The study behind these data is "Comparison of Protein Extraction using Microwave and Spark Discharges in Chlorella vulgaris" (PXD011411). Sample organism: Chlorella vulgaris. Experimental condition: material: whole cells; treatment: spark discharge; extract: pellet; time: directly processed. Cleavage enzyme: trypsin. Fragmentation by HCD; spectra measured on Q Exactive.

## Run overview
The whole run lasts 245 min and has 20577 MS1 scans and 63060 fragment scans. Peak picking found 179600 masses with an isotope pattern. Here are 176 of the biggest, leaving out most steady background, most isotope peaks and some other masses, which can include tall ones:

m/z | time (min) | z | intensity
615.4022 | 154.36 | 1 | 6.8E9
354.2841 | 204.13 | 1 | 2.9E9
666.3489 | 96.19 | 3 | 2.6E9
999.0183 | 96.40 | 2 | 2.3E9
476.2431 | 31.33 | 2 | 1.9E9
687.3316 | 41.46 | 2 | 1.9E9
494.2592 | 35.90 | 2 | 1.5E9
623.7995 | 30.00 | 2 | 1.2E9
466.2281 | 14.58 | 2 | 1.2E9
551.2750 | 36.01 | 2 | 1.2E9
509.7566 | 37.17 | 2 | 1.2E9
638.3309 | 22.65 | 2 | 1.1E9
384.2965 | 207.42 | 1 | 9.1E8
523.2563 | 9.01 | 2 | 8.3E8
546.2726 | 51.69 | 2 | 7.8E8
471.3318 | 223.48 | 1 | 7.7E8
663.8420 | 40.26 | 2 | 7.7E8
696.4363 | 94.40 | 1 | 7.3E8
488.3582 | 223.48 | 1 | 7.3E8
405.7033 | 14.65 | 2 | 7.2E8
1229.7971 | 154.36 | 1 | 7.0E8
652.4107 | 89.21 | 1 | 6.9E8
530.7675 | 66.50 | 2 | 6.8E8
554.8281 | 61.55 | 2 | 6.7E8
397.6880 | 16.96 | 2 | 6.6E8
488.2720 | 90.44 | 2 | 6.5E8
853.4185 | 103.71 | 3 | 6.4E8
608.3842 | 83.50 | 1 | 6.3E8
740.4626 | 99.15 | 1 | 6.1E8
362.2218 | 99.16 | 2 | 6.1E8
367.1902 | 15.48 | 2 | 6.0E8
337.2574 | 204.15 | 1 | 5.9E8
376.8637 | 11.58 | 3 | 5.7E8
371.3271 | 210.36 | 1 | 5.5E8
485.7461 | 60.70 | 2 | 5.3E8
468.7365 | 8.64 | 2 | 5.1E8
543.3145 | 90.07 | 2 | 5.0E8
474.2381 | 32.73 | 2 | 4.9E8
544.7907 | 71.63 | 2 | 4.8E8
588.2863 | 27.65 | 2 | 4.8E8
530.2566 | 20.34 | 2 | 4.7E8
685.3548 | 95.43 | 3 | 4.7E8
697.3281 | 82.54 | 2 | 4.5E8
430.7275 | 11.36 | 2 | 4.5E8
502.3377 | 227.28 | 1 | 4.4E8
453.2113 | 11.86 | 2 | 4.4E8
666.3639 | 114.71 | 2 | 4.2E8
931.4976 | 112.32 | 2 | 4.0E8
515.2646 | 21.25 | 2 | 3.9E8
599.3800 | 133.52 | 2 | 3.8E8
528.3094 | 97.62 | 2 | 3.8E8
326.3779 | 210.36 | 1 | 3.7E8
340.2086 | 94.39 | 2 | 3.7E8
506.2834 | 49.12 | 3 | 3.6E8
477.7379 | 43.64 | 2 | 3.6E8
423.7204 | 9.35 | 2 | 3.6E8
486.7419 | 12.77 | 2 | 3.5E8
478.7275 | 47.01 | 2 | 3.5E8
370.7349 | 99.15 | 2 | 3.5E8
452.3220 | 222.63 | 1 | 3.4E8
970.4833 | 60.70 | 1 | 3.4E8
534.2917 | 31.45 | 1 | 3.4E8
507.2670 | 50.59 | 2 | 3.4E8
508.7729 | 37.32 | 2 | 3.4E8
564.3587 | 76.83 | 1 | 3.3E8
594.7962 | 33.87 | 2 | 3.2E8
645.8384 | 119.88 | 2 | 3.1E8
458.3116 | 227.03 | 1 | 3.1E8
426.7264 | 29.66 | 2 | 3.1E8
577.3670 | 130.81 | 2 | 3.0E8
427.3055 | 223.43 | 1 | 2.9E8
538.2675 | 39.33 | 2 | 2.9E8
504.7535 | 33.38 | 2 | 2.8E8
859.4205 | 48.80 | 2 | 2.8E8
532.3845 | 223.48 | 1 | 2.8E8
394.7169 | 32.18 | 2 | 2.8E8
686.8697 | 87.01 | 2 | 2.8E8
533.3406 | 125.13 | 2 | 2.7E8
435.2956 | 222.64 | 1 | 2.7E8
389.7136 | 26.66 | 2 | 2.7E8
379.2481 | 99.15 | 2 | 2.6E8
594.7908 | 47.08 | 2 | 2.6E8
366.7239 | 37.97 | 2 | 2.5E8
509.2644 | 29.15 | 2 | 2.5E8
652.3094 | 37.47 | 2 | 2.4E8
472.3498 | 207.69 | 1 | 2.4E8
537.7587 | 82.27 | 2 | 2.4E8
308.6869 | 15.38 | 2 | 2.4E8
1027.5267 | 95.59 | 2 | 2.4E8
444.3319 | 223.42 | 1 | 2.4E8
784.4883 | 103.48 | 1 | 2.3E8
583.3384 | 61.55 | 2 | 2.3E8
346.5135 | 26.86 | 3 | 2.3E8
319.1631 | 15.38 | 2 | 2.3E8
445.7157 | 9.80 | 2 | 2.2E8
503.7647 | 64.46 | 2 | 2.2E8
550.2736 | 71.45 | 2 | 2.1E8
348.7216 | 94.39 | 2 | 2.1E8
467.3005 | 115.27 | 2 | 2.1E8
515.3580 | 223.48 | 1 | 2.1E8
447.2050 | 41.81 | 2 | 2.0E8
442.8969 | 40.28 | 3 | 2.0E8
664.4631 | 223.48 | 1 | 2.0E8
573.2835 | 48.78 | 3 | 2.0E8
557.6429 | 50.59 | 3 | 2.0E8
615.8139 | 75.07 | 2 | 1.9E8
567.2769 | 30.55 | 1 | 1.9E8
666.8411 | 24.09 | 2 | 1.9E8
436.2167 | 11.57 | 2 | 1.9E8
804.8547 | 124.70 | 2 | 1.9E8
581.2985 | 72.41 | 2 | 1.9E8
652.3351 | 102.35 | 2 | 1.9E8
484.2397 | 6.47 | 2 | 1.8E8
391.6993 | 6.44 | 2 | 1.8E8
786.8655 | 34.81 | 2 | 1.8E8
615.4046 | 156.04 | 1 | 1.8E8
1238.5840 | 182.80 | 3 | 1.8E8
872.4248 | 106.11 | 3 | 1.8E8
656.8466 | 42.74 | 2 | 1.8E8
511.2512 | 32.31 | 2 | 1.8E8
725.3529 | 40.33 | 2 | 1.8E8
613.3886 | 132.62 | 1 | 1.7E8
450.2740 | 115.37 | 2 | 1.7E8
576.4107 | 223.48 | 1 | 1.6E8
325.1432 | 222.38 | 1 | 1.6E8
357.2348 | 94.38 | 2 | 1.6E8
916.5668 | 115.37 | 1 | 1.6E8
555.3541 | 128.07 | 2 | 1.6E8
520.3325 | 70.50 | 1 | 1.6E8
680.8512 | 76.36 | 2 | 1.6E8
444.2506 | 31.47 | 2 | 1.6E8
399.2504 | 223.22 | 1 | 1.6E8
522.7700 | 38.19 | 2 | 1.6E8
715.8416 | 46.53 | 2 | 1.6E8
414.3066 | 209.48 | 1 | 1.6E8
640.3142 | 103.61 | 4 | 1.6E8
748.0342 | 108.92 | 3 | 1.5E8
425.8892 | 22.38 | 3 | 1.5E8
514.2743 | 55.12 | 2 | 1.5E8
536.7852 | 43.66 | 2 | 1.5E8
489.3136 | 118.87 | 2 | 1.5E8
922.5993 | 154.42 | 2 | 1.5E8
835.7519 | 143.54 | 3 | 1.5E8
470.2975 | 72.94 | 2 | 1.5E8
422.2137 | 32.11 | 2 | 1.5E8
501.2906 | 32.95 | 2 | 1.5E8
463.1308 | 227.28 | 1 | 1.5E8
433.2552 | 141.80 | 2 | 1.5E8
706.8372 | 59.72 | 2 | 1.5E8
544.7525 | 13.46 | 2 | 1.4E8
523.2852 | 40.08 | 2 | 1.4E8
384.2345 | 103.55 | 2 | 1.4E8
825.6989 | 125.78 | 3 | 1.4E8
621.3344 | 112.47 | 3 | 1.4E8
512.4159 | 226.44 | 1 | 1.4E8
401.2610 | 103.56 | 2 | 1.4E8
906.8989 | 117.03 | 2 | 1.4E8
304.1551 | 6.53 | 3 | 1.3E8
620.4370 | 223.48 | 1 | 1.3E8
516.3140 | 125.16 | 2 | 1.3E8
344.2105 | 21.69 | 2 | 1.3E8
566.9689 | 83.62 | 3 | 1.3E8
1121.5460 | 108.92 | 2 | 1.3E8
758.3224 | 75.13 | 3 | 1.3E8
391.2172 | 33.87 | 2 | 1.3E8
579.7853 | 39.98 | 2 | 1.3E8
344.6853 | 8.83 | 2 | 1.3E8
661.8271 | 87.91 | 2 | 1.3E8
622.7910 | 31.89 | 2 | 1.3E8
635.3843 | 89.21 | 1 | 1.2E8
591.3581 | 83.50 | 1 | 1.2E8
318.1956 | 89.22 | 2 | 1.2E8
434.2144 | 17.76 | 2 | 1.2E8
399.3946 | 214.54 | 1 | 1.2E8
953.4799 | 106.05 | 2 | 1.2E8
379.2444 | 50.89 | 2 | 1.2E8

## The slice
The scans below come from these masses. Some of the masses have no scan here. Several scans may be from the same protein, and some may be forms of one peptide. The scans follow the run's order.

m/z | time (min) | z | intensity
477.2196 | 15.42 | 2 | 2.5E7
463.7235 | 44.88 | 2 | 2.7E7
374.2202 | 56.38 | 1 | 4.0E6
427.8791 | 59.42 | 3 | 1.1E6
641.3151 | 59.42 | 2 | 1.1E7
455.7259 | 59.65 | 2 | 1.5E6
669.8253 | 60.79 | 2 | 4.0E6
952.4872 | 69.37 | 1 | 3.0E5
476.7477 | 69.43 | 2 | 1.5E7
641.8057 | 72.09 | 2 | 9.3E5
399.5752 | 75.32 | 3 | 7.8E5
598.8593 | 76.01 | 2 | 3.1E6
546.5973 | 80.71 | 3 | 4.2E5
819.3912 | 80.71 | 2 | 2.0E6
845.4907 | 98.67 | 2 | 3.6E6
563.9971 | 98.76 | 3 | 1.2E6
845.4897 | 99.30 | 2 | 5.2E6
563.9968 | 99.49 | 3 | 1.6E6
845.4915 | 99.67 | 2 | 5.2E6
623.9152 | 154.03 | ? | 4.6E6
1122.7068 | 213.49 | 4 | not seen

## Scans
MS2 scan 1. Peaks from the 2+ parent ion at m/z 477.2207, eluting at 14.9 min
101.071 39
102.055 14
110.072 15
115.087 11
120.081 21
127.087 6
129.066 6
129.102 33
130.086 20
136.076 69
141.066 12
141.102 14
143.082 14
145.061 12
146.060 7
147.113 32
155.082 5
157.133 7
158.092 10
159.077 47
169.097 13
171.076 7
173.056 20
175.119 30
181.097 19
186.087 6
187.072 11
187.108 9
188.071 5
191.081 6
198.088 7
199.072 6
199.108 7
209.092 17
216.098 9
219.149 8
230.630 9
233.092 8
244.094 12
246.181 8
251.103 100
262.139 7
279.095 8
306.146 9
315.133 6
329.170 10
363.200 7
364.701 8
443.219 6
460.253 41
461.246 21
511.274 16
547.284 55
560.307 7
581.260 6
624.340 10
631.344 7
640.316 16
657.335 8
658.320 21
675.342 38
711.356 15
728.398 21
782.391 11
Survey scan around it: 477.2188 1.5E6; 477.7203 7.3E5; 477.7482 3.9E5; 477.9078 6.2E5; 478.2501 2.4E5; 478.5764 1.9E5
Peak identities:
ion	m/z
y1	175.119
y3	363.200
y4	460.253
y4²⁺	230.630
y5	547.284
y6	675.342
b2	279.095
y1-NH3	158.092
y6-H2O	657.335
y6-NH3	658.320
y6-H2O²⁺	329.170
a2	251.103
Imm-Q	101.071
Imm-Y	136.076
Shortlist:
1. DYQSPSTR | confident
Source protein: Ribulose bisphosphate carboxylase small subunit, chloroplastic (RBCS, A0A9D4YWU3)

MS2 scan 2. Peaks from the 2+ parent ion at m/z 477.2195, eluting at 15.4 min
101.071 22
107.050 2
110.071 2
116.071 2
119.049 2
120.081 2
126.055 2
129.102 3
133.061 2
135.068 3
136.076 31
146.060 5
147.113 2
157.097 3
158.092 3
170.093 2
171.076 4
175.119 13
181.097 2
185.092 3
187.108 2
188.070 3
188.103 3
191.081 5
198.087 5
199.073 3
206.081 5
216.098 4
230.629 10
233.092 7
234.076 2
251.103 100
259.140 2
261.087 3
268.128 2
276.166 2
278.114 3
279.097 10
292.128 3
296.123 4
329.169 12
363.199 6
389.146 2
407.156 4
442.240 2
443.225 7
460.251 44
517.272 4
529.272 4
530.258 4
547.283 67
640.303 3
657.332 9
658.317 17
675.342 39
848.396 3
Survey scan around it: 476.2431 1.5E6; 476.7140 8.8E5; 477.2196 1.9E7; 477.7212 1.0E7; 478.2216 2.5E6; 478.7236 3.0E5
Same precursor as scan 1. Shared peaks include that scan's b2, y1, y3, y4, y4²⁺, y5 and y6.
Peak identities:
ion	m/z
y1	175.119
y2	276.166
y3	363.199
y4	460.251
y4²⁺	230.629
y5	547.283
y6	675.342
b2	279.097
b3	407.156
y1-NH3	158.092
y2-NH3	259.140
y4-H2O	442.240
y4-NH3	443.225
y5-H2O	529.272
y5-NH3	530.258
y6-H2O	657.332
y6-NH3	658.317
y6-H2O²⁺	329.169
b2-H2O	261.087
b3-H2O	389.146
a2	251.103
SP-CO internal	157.097
SP internal	185.092
QS-CO internal	188.103
QS-H2O internal	198.087
QS internal	216.098
YQ internal	292.128
Imm-Q	101.071
Imm-Y	136.076
Shortlist:
1. DYQSPSTR | confident
Source protein: Ribulose bisphosphate carboxylase small subunit, chloroplastic (RBCS, A0A9D4YWU3)

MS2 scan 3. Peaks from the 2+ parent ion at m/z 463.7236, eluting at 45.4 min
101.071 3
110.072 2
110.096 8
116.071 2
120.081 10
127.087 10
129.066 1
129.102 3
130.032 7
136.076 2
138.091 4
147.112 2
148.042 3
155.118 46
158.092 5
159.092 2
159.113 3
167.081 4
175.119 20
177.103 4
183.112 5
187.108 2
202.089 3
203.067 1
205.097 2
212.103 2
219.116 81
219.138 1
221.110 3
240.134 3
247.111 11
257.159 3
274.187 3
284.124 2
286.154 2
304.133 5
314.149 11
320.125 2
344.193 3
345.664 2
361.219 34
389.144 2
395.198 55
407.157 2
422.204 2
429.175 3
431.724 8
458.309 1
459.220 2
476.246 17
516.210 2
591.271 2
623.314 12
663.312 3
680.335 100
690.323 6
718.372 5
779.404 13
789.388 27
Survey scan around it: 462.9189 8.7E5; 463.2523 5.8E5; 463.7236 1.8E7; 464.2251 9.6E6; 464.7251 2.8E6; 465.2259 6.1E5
Peak identities:
ion	m/z
y1	175.119
y2	274.187
y3	361.219
y4	476.246
y5	623.314
y6	680.335
y7	779.404
b2	247.111
b3	304.133
y1-NH3	158.092
y2-NH3	257.159
y3-NH3	344.193
y4-NH3	459.220
y6-NH3	663.312
b2-CH4SO	183.112
b3-CH4SO	240.134
a2	219.116
p-CH4SO²⁺	431.724
SV-CO internal	159.113
GF-CO internal	177.103
SV internal	187.108
DS internal	203.067
GF internal	205.097
GFD internal	320.125
GFDS internal	407.157
Imm-F	120.081
Shortlist:
1. M(ox)VGFDSVR | confident
Source protein: Ribulose bisphosphate carboxylase small subunit, chloroplastic (RBCS, A0A9D4YWU3)

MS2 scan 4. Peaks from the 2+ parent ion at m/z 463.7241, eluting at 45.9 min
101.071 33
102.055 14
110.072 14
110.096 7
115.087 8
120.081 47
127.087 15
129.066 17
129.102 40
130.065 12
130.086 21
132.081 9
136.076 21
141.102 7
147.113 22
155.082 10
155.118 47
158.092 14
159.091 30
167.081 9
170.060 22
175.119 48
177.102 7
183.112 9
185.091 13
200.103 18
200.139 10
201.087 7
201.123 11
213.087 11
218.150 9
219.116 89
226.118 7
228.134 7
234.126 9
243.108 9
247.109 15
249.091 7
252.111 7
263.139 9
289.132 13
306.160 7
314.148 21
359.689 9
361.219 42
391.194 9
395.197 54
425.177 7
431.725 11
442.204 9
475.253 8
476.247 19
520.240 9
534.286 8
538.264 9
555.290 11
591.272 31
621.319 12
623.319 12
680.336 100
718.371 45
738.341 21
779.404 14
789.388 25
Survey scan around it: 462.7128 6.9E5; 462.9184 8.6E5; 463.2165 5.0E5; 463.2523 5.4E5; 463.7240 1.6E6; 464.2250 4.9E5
The same precursor as scan 3. Recurring here: scan 3's b2, y1, y3, y4, y5, y6 and y7.
Peak identities:
ion	m/z
y1	175.119
y3	361.219
y4	476.247
y5	623.319
y6	680.336
y7	779.404
b2	247.109
y1-NH3	158.092
b2-CH4SO	183.112
a2	219.116
p-CH4SO²⁺	431.725
Imm-F	120.081
Shortlist:
1. M(ox)VGFDSVR | confident
Source protein: Ribulose bisphosphate carboxylase small subunit, chloroplastic (RBCS, A0A9D4YWU3)

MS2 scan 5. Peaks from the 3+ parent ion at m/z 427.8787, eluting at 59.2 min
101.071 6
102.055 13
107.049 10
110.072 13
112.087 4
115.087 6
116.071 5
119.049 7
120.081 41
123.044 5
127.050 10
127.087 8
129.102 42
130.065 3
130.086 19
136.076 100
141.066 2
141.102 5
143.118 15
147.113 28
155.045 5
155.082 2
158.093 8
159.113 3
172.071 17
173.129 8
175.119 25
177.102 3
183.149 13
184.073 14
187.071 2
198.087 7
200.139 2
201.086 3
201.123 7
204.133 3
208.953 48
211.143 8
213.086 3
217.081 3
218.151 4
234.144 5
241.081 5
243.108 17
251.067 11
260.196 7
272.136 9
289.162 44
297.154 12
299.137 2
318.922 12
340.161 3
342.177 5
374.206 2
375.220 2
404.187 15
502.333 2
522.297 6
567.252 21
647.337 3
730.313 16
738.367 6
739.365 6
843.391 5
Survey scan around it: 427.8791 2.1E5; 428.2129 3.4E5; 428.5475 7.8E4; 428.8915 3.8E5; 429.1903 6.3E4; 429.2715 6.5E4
Peak identities:
ion	m/z
y1	175.119
y2	289.162
y3	404.187
y4	567.252
y5	730.313
y6	843.391
b2	172.071
b3	243.108
b4	342.177
y1-NH3	158.093
y2-NH3	272.136
b2-NH3	155.045
PLY internal	374.206
Imm-R-NH3	112.087
Imm-Y	136.076
Shortlist:
1. GNAVPLYYDNR | confident
Source protein: Ribulose bisphosphate carboxylase small subunit, chloroplastic (RBCS, A0A9D4YWU3)

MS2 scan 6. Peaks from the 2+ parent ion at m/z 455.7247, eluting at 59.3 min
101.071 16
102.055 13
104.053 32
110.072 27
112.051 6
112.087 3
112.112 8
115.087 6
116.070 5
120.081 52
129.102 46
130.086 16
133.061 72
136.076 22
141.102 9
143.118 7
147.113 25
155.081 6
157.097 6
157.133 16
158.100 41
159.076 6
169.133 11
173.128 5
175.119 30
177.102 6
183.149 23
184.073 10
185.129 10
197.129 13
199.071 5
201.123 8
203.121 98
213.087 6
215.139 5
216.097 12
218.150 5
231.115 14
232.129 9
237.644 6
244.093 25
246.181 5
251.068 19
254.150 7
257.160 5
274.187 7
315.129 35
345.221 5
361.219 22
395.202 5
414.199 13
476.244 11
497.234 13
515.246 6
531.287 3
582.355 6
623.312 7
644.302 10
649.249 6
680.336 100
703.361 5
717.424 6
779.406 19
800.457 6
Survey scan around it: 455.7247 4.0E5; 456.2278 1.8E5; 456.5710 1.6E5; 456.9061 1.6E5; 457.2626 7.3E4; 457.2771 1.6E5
Against scan 3, this peptide measures about 16.00 Da lighter. Recurring here: scan 3's y1, y2, y3, y4, y5, y6 and y7. Moved by the same mass: that scan's b2 to 231.115.
Peak identities:
ion	m/z
y1	175.119
y2	274.187
y3	361.219
y4	476.244
y5	623.312
y6	680.336
y7	779.406
b2	231.115
y2-NH3	257.160
a2	203.121
Imm-M	104.053
Imm-R-NH3	112.087
Imm-F	120.081
Shortlist:
1. MVGFDSVR | confident
Source protein: Ribulose bisphosphate carboxylase small subunit, chloroplastic (RBCS, A0A9D4YWU3)

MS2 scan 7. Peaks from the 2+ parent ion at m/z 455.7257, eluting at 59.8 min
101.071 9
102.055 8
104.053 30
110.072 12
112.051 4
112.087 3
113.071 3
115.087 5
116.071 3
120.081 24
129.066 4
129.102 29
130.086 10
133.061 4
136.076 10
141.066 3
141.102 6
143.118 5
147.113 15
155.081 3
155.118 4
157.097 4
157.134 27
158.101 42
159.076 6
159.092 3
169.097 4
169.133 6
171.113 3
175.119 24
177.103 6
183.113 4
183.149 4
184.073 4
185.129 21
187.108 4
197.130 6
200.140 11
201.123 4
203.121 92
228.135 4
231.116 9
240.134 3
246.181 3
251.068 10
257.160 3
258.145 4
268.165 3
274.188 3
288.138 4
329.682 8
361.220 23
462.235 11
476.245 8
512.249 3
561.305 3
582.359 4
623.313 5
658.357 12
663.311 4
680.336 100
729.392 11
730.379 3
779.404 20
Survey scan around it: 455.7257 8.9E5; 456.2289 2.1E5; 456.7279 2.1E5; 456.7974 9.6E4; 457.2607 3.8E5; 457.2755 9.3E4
Same precursor as scan 6. The peaks in common include scan 6's b2, y1, y2, y3, y4, y5, y6 and y7.
Peak identities:
ion	m/z
y1	175.119
y2	274.188
y3	361.220
y4	476.245
y5	623.313
y6	680.336
y7	779.404
b2	231.116
b3	288.138
y2-NH3	257.160
y6-NH3	663.311
a2	203.121
VG-CO internal	129.102
VG internal	157.097
SV-H2O internal	169.097
SV internal	187.108
Imm-M	104.053
Imm-R-NH3	112.087
Imm-F	120.081
Shortlist:
1. MVGFDSVR | confident
Source protein: Ribulose bisphosphate carboxylase small subunit, chloroplastic (RBCS, A0A9D4YWU3)

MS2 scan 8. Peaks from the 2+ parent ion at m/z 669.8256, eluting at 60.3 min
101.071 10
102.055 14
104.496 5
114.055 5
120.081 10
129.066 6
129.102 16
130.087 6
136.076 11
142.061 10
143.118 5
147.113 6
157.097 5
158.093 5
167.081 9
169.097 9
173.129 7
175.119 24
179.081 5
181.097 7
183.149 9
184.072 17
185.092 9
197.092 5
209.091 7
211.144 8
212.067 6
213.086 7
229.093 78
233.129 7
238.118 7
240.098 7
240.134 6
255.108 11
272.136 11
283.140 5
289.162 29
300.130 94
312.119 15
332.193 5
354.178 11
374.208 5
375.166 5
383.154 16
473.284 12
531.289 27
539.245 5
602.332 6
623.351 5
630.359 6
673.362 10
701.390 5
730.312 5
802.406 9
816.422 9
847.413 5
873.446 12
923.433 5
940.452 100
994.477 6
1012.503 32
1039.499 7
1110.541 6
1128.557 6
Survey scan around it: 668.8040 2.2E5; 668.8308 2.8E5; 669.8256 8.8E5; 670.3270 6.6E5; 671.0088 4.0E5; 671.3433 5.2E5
Relative to scan 5, this peptide measures about 57.02 Da heavier. The peaks in common include that scan's y1, y2 and y5. Shifted by that mass: scan 5's b2 to 229.093, b3 to 300.130.
Peak identities:
ion	m/z
y1	175.119
y2	289.162
y5	730.312
y7	940.452
b2	229.093
b3	300.130
y1-NH3	158.093
y7-NH3	923.433
b2-NH3	212.067
a3	272.136
PL-CO internal	183.149
PL internal	211.144
PLY internal	374.208
Imm-Y	136.076
Shortlist:
1. (cam)-GNAVPLYYDNR | leaning
Source protein: Ribulose bisphosphate carboxylase small subunit, chloroplastic (RBCS, A0A9D4YWU3), if the peptide is right

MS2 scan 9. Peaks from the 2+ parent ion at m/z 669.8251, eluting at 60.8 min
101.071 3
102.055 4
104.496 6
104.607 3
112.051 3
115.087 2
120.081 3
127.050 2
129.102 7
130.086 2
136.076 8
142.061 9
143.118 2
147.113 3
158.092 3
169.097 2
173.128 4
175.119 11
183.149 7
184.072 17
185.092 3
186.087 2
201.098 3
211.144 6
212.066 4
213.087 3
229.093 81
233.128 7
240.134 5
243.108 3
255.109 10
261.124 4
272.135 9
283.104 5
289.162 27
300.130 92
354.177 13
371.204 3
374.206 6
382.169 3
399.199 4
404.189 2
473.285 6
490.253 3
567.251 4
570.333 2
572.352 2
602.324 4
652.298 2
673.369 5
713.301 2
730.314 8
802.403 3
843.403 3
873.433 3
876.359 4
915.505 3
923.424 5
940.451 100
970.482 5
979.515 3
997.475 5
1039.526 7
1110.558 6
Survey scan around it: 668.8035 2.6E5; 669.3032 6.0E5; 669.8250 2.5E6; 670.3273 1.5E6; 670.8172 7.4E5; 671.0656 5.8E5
Relative to scan 5, this peptide measures about 57.02 Da heavier. Shared peaks include that scan's y1, y2, y3, y4, y5 and y6. Moved by the same mass: that scan's b2 to 229.093, b3 to 300.130, b4 to 399.199.
Peak identities:
ion	m/z
y1	175.119
y2	289.162
y3	404.189
y4	567.251
y5	730.314
y6	843.403
y7	940.451
y8	1039.526
y9	1110.558
b2	229.093
b3	300.130
b4	399.199
y1-NH3	158.092
y7-NH3	923.424
b2-NH3	212.066
b3-NH3	283.104
b4-NH3	382.169
a2	201.098
a3	272.135
a4	371.204
PL-CO internal	183.149
NA internal	186.087
PL internal	211.144
PLY internal	374.206
PLYYD internal	652.298
Imm-Y	136.076
Shortlist:
1. (cam)-GNAVPLYYDNR | leaning
Source protein: Ribulose bisphosphate carboxylase small subunit, chloroplastic (RBCS, A0A9D4YWU3), if the peptide is right

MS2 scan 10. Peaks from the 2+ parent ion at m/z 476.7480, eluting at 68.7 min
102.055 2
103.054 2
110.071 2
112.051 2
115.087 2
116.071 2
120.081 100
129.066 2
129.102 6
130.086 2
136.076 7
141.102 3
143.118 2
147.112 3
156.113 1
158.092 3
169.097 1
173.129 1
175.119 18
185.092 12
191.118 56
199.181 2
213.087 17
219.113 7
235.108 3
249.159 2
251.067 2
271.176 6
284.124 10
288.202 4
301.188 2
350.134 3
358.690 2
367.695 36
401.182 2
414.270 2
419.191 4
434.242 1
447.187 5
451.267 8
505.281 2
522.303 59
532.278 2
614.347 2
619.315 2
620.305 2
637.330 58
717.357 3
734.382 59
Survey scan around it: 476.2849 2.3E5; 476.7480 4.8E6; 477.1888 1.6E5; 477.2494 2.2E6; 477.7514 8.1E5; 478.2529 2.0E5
Peak identities:
ion	m/z
y1	175.119
y2	288.202
y3	451.267
y4	522.303
y5	637.330
y6	734.382
y6²⁺	367.695
b2	219.113
y1-NH3	158.092
y2-NH3	271.176
y3-NH3	434.242
y4-NH3	505.281
y5-H2O	619.315
y5-NH3	620.305
y6-NH3	717.357
y6-H2O²⁺	358.690
a2	191.118
PD-CO internal	185.092
PD internal	213.087
AY internal	235.108
PDA internal	284.124
DAY internal	350.134
PDAY internal	447.187
Imm-F	120.081
Imm-Y	136.076
Shortlist:
1. AFPDAYIR | confident
Source protein: Ribulose bisphosphate carboxylase small subunit, chloroplastic (RBCS, A0A9D4YWU3)

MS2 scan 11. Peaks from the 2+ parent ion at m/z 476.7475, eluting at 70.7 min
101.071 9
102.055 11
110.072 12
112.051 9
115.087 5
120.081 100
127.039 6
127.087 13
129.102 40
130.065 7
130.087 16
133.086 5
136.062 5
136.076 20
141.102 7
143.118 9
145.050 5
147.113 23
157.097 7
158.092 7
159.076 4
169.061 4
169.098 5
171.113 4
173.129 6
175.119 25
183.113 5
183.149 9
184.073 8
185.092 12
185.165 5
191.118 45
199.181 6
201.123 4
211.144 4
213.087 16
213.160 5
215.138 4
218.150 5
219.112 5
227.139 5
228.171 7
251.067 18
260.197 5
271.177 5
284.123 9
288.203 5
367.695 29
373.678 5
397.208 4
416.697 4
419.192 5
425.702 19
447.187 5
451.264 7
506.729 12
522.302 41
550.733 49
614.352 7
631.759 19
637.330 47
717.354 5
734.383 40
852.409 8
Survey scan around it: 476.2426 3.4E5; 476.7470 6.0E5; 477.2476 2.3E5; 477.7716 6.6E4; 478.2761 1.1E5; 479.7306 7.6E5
Same precursor as scan 10, but 2 min later. Shared peaks include that scan's b2, y1, y2, y3, y4, y5, y6 and y6²⁺.
Peak identities:
ion	m/z
y1	175.119
y2	288.203
y3	451.264
y4	522.302
y5	637.330
y6	734.383
y6²⁺	367.695
b2	219.112
y1-NH3	158.092
y2-NH3	271.177
y6-NH3	717.354
a2	191.118
PD-CO internal	185.092
PD internal	213.087
PDA internal	284.123
PDAY internal	447.187
Imm-F	120.081
Imm-Y	136.076
Shortlist:
1. AFPDAYIR | confident
Source protein: Ribulose bisphosphate carboxylase small subunit, chloroplastic (RBCS, A0A9D4YWU3)

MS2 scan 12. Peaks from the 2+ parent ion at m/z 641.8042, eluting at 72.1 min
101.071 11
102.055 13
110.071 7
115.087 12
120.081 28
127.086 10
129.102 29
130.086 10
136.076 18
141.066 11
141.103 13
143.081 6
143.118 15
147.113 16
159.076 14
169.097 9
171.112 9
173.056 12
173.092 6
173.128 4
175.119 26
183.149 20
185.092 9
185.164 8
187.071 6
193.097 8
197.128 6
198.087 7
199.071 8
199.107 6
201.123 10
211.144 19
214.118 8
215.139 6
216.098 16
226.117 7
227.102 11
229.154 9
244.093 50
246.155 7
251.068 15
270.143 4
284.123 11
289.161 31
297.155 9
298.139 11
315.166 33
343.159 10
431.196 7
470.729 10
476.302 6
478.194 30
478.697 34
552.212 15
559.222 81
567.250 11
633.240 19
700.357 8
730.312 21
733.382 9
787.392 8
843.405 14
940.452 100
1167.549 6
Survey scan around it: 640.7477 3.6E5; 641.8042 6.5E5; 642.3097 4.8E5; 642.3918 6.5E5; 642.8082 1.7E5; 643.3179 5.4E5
Against scan 5, this peptide measures about 0.98 Da heavier. Shared peaks include that scan's y1, y2, y4, y5 and y6. Shifted by that mass: scan 5's b2 to 173.056, b3 to 244.093, b4 to 343.159.
Peak identities:
ion	m/z
y1	175.119
y2	289.161
y4	567.250
y5	730.312
y6	843.405
y7	940.452
y7²⁺	470.729
b2	173.056
b3	244.093
b4	343.159
a3	216.098
a4	315.166
Imm-Y	136.076
Shortlist:
1. GN(deam)AVPLYYDNR | confident
Source protein: Ribulose bisphosphate carboxylase small subunit, chloroplastic (RBCS, A0A9D4YWU3)

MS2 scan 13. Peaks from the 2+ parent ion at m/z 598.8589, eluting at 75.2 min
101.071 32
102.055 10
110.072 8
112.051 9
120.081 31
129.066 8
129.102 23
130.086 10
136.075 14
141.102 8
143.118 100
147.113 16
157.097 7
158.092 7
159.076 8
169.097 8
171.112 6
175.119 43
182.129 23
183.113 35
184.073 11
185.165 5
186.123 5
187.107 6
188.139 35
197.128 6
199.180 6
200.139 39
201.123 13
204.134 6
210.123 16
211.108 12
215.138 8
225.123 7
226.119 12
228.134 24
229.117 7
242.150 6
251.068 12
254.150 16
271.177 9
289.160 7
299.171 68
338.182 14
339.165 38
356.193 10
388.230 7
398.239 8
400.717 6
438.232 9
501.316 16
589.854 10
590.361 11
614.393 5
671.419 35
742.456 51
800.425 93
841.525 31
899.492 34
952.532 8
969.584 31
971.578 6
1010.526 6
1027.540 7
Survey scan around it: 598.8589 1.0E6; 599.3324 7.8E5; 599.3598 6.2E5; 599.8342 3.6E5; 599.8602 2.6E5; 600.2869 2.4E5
Peak identities:
ion	m/z
y1	175.119
y2	289.160
y3	388.230
y4	501.316
y5	614.393
y6	671.419
y7	742.456
y8	841.525
y9	969.584
b2	228.134
b3	356.193
y1-NH3	158.092
b2-H2O	210.123
b2-NH3	211.108
b3-H2O	338.182
b3-NH3	339.165
b4-NH3	438.232
a1	101.071
a2	200.139
p-H2O²⁺	589.854
AGL internal	242.150
QVA internal	299.171
VQVA internal	398.239
p-H2O²⁺ 13C	590.361
Shortlist:
1. QVQVAGLLVNR | confident
Source protein: Ribulose bisphosphate carboxylase small subunit, chloroplastic (RBCS, A0A9D4YWU3)

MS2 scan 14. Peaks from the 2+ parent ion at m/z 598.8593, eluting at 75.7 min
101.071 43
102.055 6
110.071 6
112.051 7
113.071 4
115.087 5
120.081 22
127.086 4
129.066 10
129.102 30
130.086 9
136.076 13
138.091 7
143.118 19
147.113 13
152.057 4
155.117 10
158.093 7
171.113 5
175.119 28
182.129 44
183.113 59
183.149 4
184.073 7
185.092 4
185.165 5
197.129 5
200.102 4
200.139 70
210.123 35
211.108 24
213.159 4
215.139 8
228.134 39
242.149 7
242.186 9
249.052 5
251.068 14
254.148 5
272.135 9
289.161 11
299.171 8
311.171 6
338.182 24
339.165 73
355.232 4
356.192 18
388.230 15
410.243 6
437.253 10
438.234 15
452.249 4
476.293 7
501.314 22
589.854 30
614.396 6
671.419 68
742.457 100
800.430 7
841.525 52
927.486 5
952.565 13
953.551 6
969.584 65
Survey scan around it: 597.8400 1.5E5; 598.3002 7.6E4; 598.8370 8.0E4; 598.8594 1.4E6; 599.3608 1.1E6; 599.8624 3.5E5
The same precursor as scan 13. The peaks in common include scan 13's y2, y3, y4, y5, y6, y7, y8 and y9.
Peak identities:
ion	m/z
y1	175.119
y2	289.161
y3	388.230
y4	501.314
y5	614.396
y6	671.419
y7	742.457
y8	841.525
y9	969.584
b2	228.134
b3	356.192
y1-NH3	158.093
y2-NH3	272.135
y9-NH3	952.565
b2-H2O	210.123
b2-NH3	211.108
b3-H2O	338.182
b3-NH3	339.165
b4-H2O	437.253
b4-NH3	438.234
a1	101.071
a2	200.139
p-H2O²⁺	589.854
AG internal	129.066
VA-CO internal	143.118
VA internal	171.113
LV-CO internal	185.165
LV internal	213.159
AGL internal	242.149
QVA internal	299.171
AGLL internal	355.232
Shortlist:
1. QVQVAGLLVNR | confident
Source protein: Ribulose bisphosphate carboxylase small subunit, chloroplastic (RBCS, A0A9D4YWU3)

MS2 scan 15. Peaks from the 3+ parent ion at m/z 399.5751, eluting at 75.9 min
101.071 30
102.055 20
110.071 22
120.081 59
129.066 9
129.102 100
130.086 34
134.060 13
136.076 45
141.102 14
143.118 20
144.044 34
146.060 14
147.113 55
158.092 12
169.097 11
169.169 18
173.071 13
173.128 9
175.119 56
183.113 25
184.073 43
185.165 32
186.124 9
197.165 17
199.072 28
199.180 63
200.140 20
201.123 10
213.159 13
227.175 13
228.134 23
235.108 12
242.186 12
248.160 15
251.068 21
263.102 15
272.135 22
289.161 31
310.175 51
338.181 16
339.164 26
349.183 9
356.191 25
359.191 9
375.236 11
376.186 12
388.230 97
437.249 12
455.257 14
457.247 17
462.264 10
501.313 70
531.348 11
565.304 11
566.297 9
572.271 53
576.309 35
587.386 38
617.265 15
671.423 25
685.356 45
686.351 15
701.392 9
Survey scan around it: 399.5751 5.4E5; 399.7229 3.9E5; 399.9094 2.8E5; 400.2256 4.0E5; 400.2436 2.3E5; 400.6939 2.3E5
The same neutral mass as scan 13, in a different charge state. Recurring here: scan 13's b2, b3, y1, y2, y3, y4 and y6.
Peak identities:
ion	m/z
y1	175.119
y2	289.161
y3	388.230
y4	501.313
y6	671.423
b2	228.134
b3	356.191
b4	455.257
y1-NH3	158.092
y2-NH3	272.135
b3-H2O	338.181
b3-NH3	339.164
b4-H2O	437.249
b6-H2O	565.304
b6-NH3	566.297
a1	101.071
a2	200.140
Shortlist:
1. QVQVAGLLVNR | confident
Source protein: Ribulose bisphosphate carboxylase small subunit, chloroplastic (RBCS, A0A9D4YWU3)

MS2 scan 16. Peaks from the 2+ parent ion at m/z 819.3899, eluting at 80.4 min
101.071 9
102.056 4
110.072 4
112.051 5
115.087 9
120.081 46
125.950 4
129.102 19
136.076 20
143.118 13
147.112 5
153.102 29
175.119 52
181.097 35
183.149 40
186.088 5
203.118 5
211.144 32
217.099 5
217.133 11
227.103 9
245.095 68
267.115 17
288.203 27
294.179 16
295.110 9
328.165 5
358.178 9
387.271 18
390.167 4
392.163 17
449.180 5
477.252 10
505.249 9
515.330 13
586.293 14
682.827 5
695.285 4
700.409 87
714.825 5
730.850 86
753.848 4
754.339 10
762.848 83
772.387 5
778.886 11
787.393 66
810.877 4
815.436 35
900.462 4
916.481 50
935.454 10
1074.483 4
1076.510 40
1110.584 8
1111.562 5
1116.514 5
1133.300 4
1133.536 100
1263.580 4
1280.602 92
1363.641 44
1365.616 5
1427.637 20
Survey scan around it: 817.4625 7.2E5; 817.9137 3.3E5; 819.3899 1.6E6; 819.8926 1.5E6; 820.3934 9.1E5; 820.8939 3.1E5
Peak identities:
ion	m/z
y1	175.119
y2	288.203
y3	387.271
y4	515.330
y6	700.409
y7	815.436
y8	916.481
y9	1076.510
y10	1133.536
y11	1280.602
y12	1427.637
y13²⁺	762.848
b2	211.144
b3	358.178
b4	505.249
y10-NH3	1116.514
y11-NH3	1263.580
y12-CH4SO	1363.641
y13-CH4SO²⁺	730.850
y13-H2O²⁺	753.848
y13-NH3²⁺	754.339
b3-CH4SO	294.179
a2	183.149
a4	477.252
p-CH4SO²⁺	787.393
p-NH3²⁺	810.877
GQ internal	186.088
PM(ox)-CO internal	217.099
PM(ox) internal	245.095
M(ox)F-CO internal	267.115
M(ox)F internal	295.110
PM(ox)F internal	392.163
Imm-Q	101.071
Imm-F	120.081
Shortlist:
1. LPM(ox)FGC(cam)TDGQQVLR | confident
Source protein: Ribulose bisphosphate carboxylase small subunit, chloroplastic (RBCS, A0A9D4YWU3)

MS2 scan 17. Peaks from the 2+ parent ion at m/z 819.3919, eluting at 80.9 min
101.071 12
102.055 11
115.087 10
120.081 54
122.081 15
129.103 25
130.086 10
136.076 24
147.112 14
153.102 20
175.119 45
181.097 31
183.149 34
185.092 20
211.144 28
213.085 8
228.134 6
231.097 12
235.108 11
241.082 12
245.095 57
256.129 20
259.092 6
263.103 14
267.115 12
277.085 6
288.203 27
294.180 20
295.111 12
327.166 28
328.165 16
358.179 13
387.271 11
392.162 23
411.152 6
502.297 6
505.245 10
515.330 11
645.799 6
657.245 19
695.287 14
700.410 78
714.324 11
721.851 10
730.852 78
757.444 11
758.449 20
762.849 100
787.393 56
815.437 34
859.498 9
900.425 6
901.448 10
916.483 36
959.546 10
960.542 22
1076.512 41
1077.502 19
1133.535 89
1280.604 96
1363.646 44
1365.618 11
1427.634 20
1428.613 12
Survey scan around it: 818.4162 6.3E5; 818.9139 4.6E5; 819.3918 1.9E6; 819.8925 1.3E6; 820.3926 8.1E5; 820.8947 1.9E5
Same precursor as scan 16. The peaks in common include scan 16's y6, y7, y8, y9, y10, y11, y12 and y13²⁺.
Peak identities:
ion	m/z
y1	175.119
y2	288.203
y3	387.271
y4	515.330
y6	700.410
y7	815.437
y8	916.483
y9	1076.512
y10	1133.535
y11	1280.604
y12	1427.634
y12²⁺	714.324
y13²⁺	762.849
b2	211.144
b3	358.179
b4	505.245
y12-CH4SO	1363.646
y13-CH4SO²⁺	730.852
b3-CH4SO	294.180
a2	183.149
p-CH4SO²⁺	787.393
QV internal	228.134
PM(ox) internal	245.095
M(ox)F-CO internal	267.115
M(ox)F internal	295.111
PM(ox)F internal	392.162
Imm-Q	101.071
Imm-F	120.081
Shortlist:
1. LPM(ox)FGC(cam)TDGQQVLR | confident
Source protein: Ribulose bisphosphate carboxylase small subunit, chloroplastic (RBCS, A0A9D4YWU3)

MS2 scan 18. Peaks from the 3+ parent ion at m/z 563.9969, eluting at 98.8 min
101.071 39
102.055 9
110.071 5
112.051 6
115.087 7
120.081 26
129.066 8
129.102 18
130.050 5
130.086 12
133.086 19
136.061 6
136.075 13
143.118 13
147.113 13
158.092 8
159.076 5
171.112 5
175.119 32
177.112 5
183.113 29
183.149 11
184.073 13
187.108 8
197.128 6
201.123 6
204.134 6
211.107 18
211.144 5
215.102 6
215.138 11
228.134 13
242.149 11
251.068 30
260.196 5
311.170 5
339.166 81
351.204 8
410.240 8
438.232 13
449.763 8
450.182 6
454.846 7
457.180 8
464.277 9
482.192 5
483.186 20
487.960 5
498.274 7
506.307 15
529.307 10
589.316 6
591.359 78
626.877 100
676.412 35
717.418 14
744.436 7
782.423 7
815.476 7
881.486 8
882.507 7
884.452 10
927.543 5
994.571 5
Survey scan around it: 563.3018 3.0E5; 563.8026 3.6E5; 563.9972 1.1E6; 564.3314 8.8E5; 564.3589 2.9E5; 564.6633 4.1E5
Peak identities:
ion	m/z
y1	175.119
y5	529.307
y8²⁺	449.763
y9²⁺	506.307
y11²⁺	591.359
y12²⁺	626.877
y13²⁺	676.412
b2	211.107
b3	339.166
b4	438.232
y1-NH3	158.092
y7-NH3	782.423
y9-NH3	994.571
a2	183.113
a3	311.170
a4	410.240
AG internal	129.066
VA-CO internal	143.118
AS internal	159.076
VA internal	171.112
SV internal	187.108
VQ internal	228.134
AGL internal	242.149
Imm-Q	101.071
Shortlist:
1. (pyro)-QVQVAGLLVNRPASVR | confident
Source protein: Ribulose bisphosphate carboxylase small subunit, chloroplastic (RBCS, A0A9D4YWU3)

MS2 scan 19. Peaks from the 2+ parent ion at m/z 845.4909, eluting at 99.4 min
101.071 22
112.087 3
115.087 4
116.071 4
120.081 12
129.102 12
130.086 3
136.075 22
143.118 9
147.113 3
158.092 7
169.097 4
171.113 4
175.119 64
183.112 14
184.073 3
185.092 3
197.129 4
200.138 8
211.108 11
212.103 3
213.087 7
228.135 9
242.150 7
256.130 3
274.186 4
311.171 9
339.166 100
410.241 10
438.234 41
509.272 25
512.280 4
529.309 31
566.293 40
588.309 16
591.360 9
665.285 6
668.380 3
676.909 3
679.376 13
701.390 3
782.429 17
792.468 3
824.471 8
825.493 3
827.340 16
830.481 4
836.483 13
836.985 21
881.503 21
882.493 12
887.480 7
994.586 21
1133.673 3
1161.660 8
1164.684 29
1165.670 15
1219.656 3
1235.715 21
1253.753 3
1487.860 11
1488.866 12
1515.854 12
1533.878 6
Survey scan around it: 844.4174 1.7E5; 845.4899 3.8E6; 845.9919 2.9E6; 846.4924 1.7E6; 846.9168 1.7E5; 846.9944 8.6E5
The same neutral mass as scan 18, in a different charge state. The peaks in common include that scan's b2, b3, b4, y1, y5 and y11²⁺.
Peak identities:
ion	m/z
y1	175.119
y2	274.186
y5	529.309
y11²⁺	591.360
b2	211.108
b3	339.166
b4	438.234
b5	509.272
b6	566.293
b7	679.376
b8	792.468
b15	1515.854
y1-NH3	158.092
y5-NH3	512.280
y6-NH3	668.380
y7-NH3	782.429
y8-NH3	881.503
y9-NH3	994.586
y11-NH3	1164.684
y12-NH3	1235.715
a2	183.112
a3	311.171
a4	410.241
a15	1487.860
p-H2O²⁺	836.483
p-NH3²⁺	836.985
VA-CO internal	143.118
PA internal	169.097
VA internal	171.113
VQ-CO internal	200.138
VQ internal	228.135
AGL internal	242.150
PAS internal	256.130
Imm-Q	101.071
Imm-R-NH3	112.087
a15 13C	1488.866
Shortlist:
1. (pyro)-QVQVAGLLVNRPASVR | confident
Source protein: Ribulose bisphosphate carboxylase small subunit, chloroplastic (RBCS, A0A9D4YWU3)

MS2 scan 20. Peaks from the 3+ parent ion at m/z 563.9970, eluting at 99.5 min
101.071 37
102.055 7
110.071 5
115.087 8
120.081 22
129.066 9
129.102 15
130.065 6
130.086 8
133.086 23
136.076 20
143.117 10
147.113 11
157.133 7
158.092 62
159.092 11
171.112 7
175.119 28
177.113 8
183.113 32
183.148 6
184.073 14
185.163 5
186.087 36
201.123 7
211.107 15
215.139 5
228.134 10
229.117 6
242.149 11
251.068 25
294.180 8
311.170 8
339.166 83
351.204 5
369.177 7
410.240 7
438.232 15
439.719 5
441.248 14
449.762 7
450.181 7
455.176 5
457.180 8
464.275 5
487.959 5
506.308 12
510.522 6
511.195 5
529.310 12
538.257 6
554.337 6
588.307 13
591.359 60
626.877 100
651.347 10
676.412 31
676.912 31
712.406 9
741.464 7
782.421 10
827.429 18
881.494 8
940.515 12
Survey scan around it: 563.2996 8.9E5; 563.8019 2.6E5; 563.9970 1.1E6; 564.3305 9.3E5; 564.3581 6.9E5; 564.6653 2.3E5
The same precursor as scan 18. Shared peaks include scan 18's b4, y1, y5, y8²⁺, y9²⁺, y11²⁺, y12²⁺ and y13²⁺.
Peak identities:
ion	m/z
y1	175.119
y5	529.310
y8²⁺	449.762
y9²⁺	506.308
y11²⁺	591.359
y12²⁺	626.877
y13²⁺	676.412
b2	211.107
b3	339.166
b4	438.232
y1-NH3	158.092
y7-NH3	782.421
y8-NH3	881.494
y8-NH3²⁺	441.248
y10-NH3²⁺	554.337
a2	183.113
a3	311.170
a4	410.240
AG internal	129.066
VA-CO internal	143.117
VA internal	171.112
VQ internal	228.134
AGL internal	242.149
Imm-Q	101.071
y13²⁺ 13C	676.912
Shortlist:
1. (pyro)-QVQVAGLLVNRPASVR | confident
Source protein: Ribulose bisphosphate carboxylase small subunit, chloroplastic (RBCS, A0A9D4YWU3)

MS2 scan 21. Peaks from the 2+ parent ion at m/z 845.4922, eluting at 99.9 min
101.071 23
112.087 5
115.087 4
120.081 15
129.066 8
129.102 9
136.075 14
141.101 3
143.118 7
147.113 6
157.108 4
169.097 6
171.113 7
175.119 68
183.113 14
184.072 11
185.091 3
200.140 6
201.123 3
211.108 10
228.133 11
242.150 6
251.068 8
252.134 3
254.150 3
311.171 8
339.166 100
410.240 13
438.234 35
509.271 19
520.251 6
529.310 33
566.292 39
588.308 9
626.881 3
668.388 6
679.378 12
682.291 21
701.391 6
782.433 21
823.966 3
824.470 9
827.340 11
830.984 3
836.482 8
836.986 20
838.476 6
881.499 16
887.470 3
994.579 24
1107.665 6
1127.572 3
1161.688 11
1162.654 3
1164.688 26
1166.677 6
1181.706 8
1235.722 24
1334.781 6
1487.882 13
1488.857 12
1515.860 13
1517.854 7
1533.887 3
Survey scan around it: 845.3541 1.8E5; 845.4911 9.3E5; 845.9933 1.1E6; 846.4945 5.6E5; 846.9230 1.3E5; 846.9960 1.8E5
The same neutral mass as scan 20, at another charge and at about the same time. The peaks in common include scan 20's b2, b3, b4, y1, y5 and y12²⁺.
Peak identities:
ion	m/z
y1	175.119
y5	529.310
y11	1181.706
y12²⁺	626.881
b2	211.108
b3	339.166
b4	438.234
b5	509.271
b6	566.292
b7	679.378
b15	1515.860
y1-H2O	157.108
y6-NH3	668.388
y7-NH3	782.433
y8-NH3	881.499
y9-NH3	994.579
y10-NH3	1107.665
y11-NH3	1164.688
y12-NH3	1235.722
y13-NH3	1334.781
a2	183.113
a3	311.171
a4	410.240
p-H2O²⁺	836.482
AG internal	129.066
PA-CO internal	141.101
VA-CO internal	143.118
PA internal	169.097
VA internal	171.113
VQ-CO internal	200.140
VQ internal	228.133
AGL internal	242.150
Imm-Q	101.071
Imm-R-NH3	112.087
Shortlist:
1. (pyro)-QVQVAGLLVNRPASVR | confident
Source protein: Ribulose bisphosphate carboxylase small subunit, chloroplastic (RBCS, A0A9D4YWU3)

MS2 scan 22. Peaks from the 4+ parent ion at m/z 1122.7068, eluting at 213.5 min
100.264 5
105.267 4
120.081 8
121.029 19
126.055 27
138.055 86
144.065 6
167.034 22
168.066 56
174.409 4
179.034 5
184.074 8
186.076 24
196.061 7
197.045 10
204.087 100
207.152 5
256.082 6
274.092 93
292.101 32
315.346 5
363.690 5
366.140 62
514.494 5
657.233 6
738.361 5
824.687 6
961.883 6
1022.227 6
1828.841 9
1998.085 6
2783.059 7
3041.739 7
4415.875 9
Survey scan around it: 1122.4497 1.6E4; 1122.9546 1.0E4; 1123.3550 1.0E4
Peak identities: none
Shortlist: not identified

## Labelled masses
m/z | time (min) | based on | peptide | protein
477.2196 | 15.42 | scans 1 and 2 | DYQSPSTR | RBCS
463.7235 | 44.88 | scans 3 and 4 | M(ox)VGFDSVR | RBCS
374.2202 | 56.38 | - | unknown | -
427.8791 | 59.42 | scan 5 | GNAVPLYYDNR | RBCS
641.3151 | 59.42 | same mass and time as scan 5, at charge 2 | GNAVPLYYDNR | RBCS
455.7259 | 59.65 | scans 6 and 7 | MVGFDSVR | RBCS
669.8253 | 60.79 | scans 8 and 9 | (cam)-GNAVPLYYDNR (uncertain) | RBCS, if the peptide is right
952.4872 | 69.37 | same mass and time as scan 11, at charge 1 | AFPDAYIR | RBCS
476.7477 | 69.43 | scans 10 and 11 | AFPDAYIR | RBCS
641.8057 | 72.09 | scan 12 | GN(deam)AVPLYYDNR | RBCS
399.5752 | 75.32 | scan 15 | QVQVAGLLVNR | RBCS
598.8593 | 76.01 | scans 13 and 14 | QVQVAGLLVNR | RBCS
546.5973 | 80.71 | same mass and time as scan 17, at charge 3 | LPM(ox)FGC(cam)TDGQQVLR | RBCS
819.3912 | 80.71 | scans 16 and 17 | LPM(ox)FGC(cam)TDGQQVLR | RBCS
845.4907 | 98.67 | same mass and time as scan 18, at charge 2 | (pyro)-QVQVAGLLVNRPASVR | RBCS
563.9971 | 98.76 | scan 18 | (pyro)-QVQVAGLLVNRPASVR | RBCS
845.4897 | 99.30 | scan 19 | (pyro)-QVQVAGLLVNRPASVR | RBCS
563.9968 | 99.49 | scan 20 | (pyro)-QVQVAGLLVNRPASVR | RBCS
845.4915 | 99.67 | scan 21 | (pyro)-QVQVAGLLVNRPASVR | RBCS
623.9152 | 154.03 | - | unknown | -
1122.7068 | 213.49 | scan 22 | unknown | -

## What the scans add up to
- Scans 1, 2, 3, 4, 5, 6, 7, 10, 11, 12, 13, 14, 15, 16, 17, 18, 19, 20 and 21: 7 peptides of Ribulose bisphosphate carboxylase small subunit, chloroplastic (RBCS, A0A9D4YWU3). These scans cover residues 101-111, 118-131 and 139-178 of its 180 residues. Scans 8 and 9 may belong here too.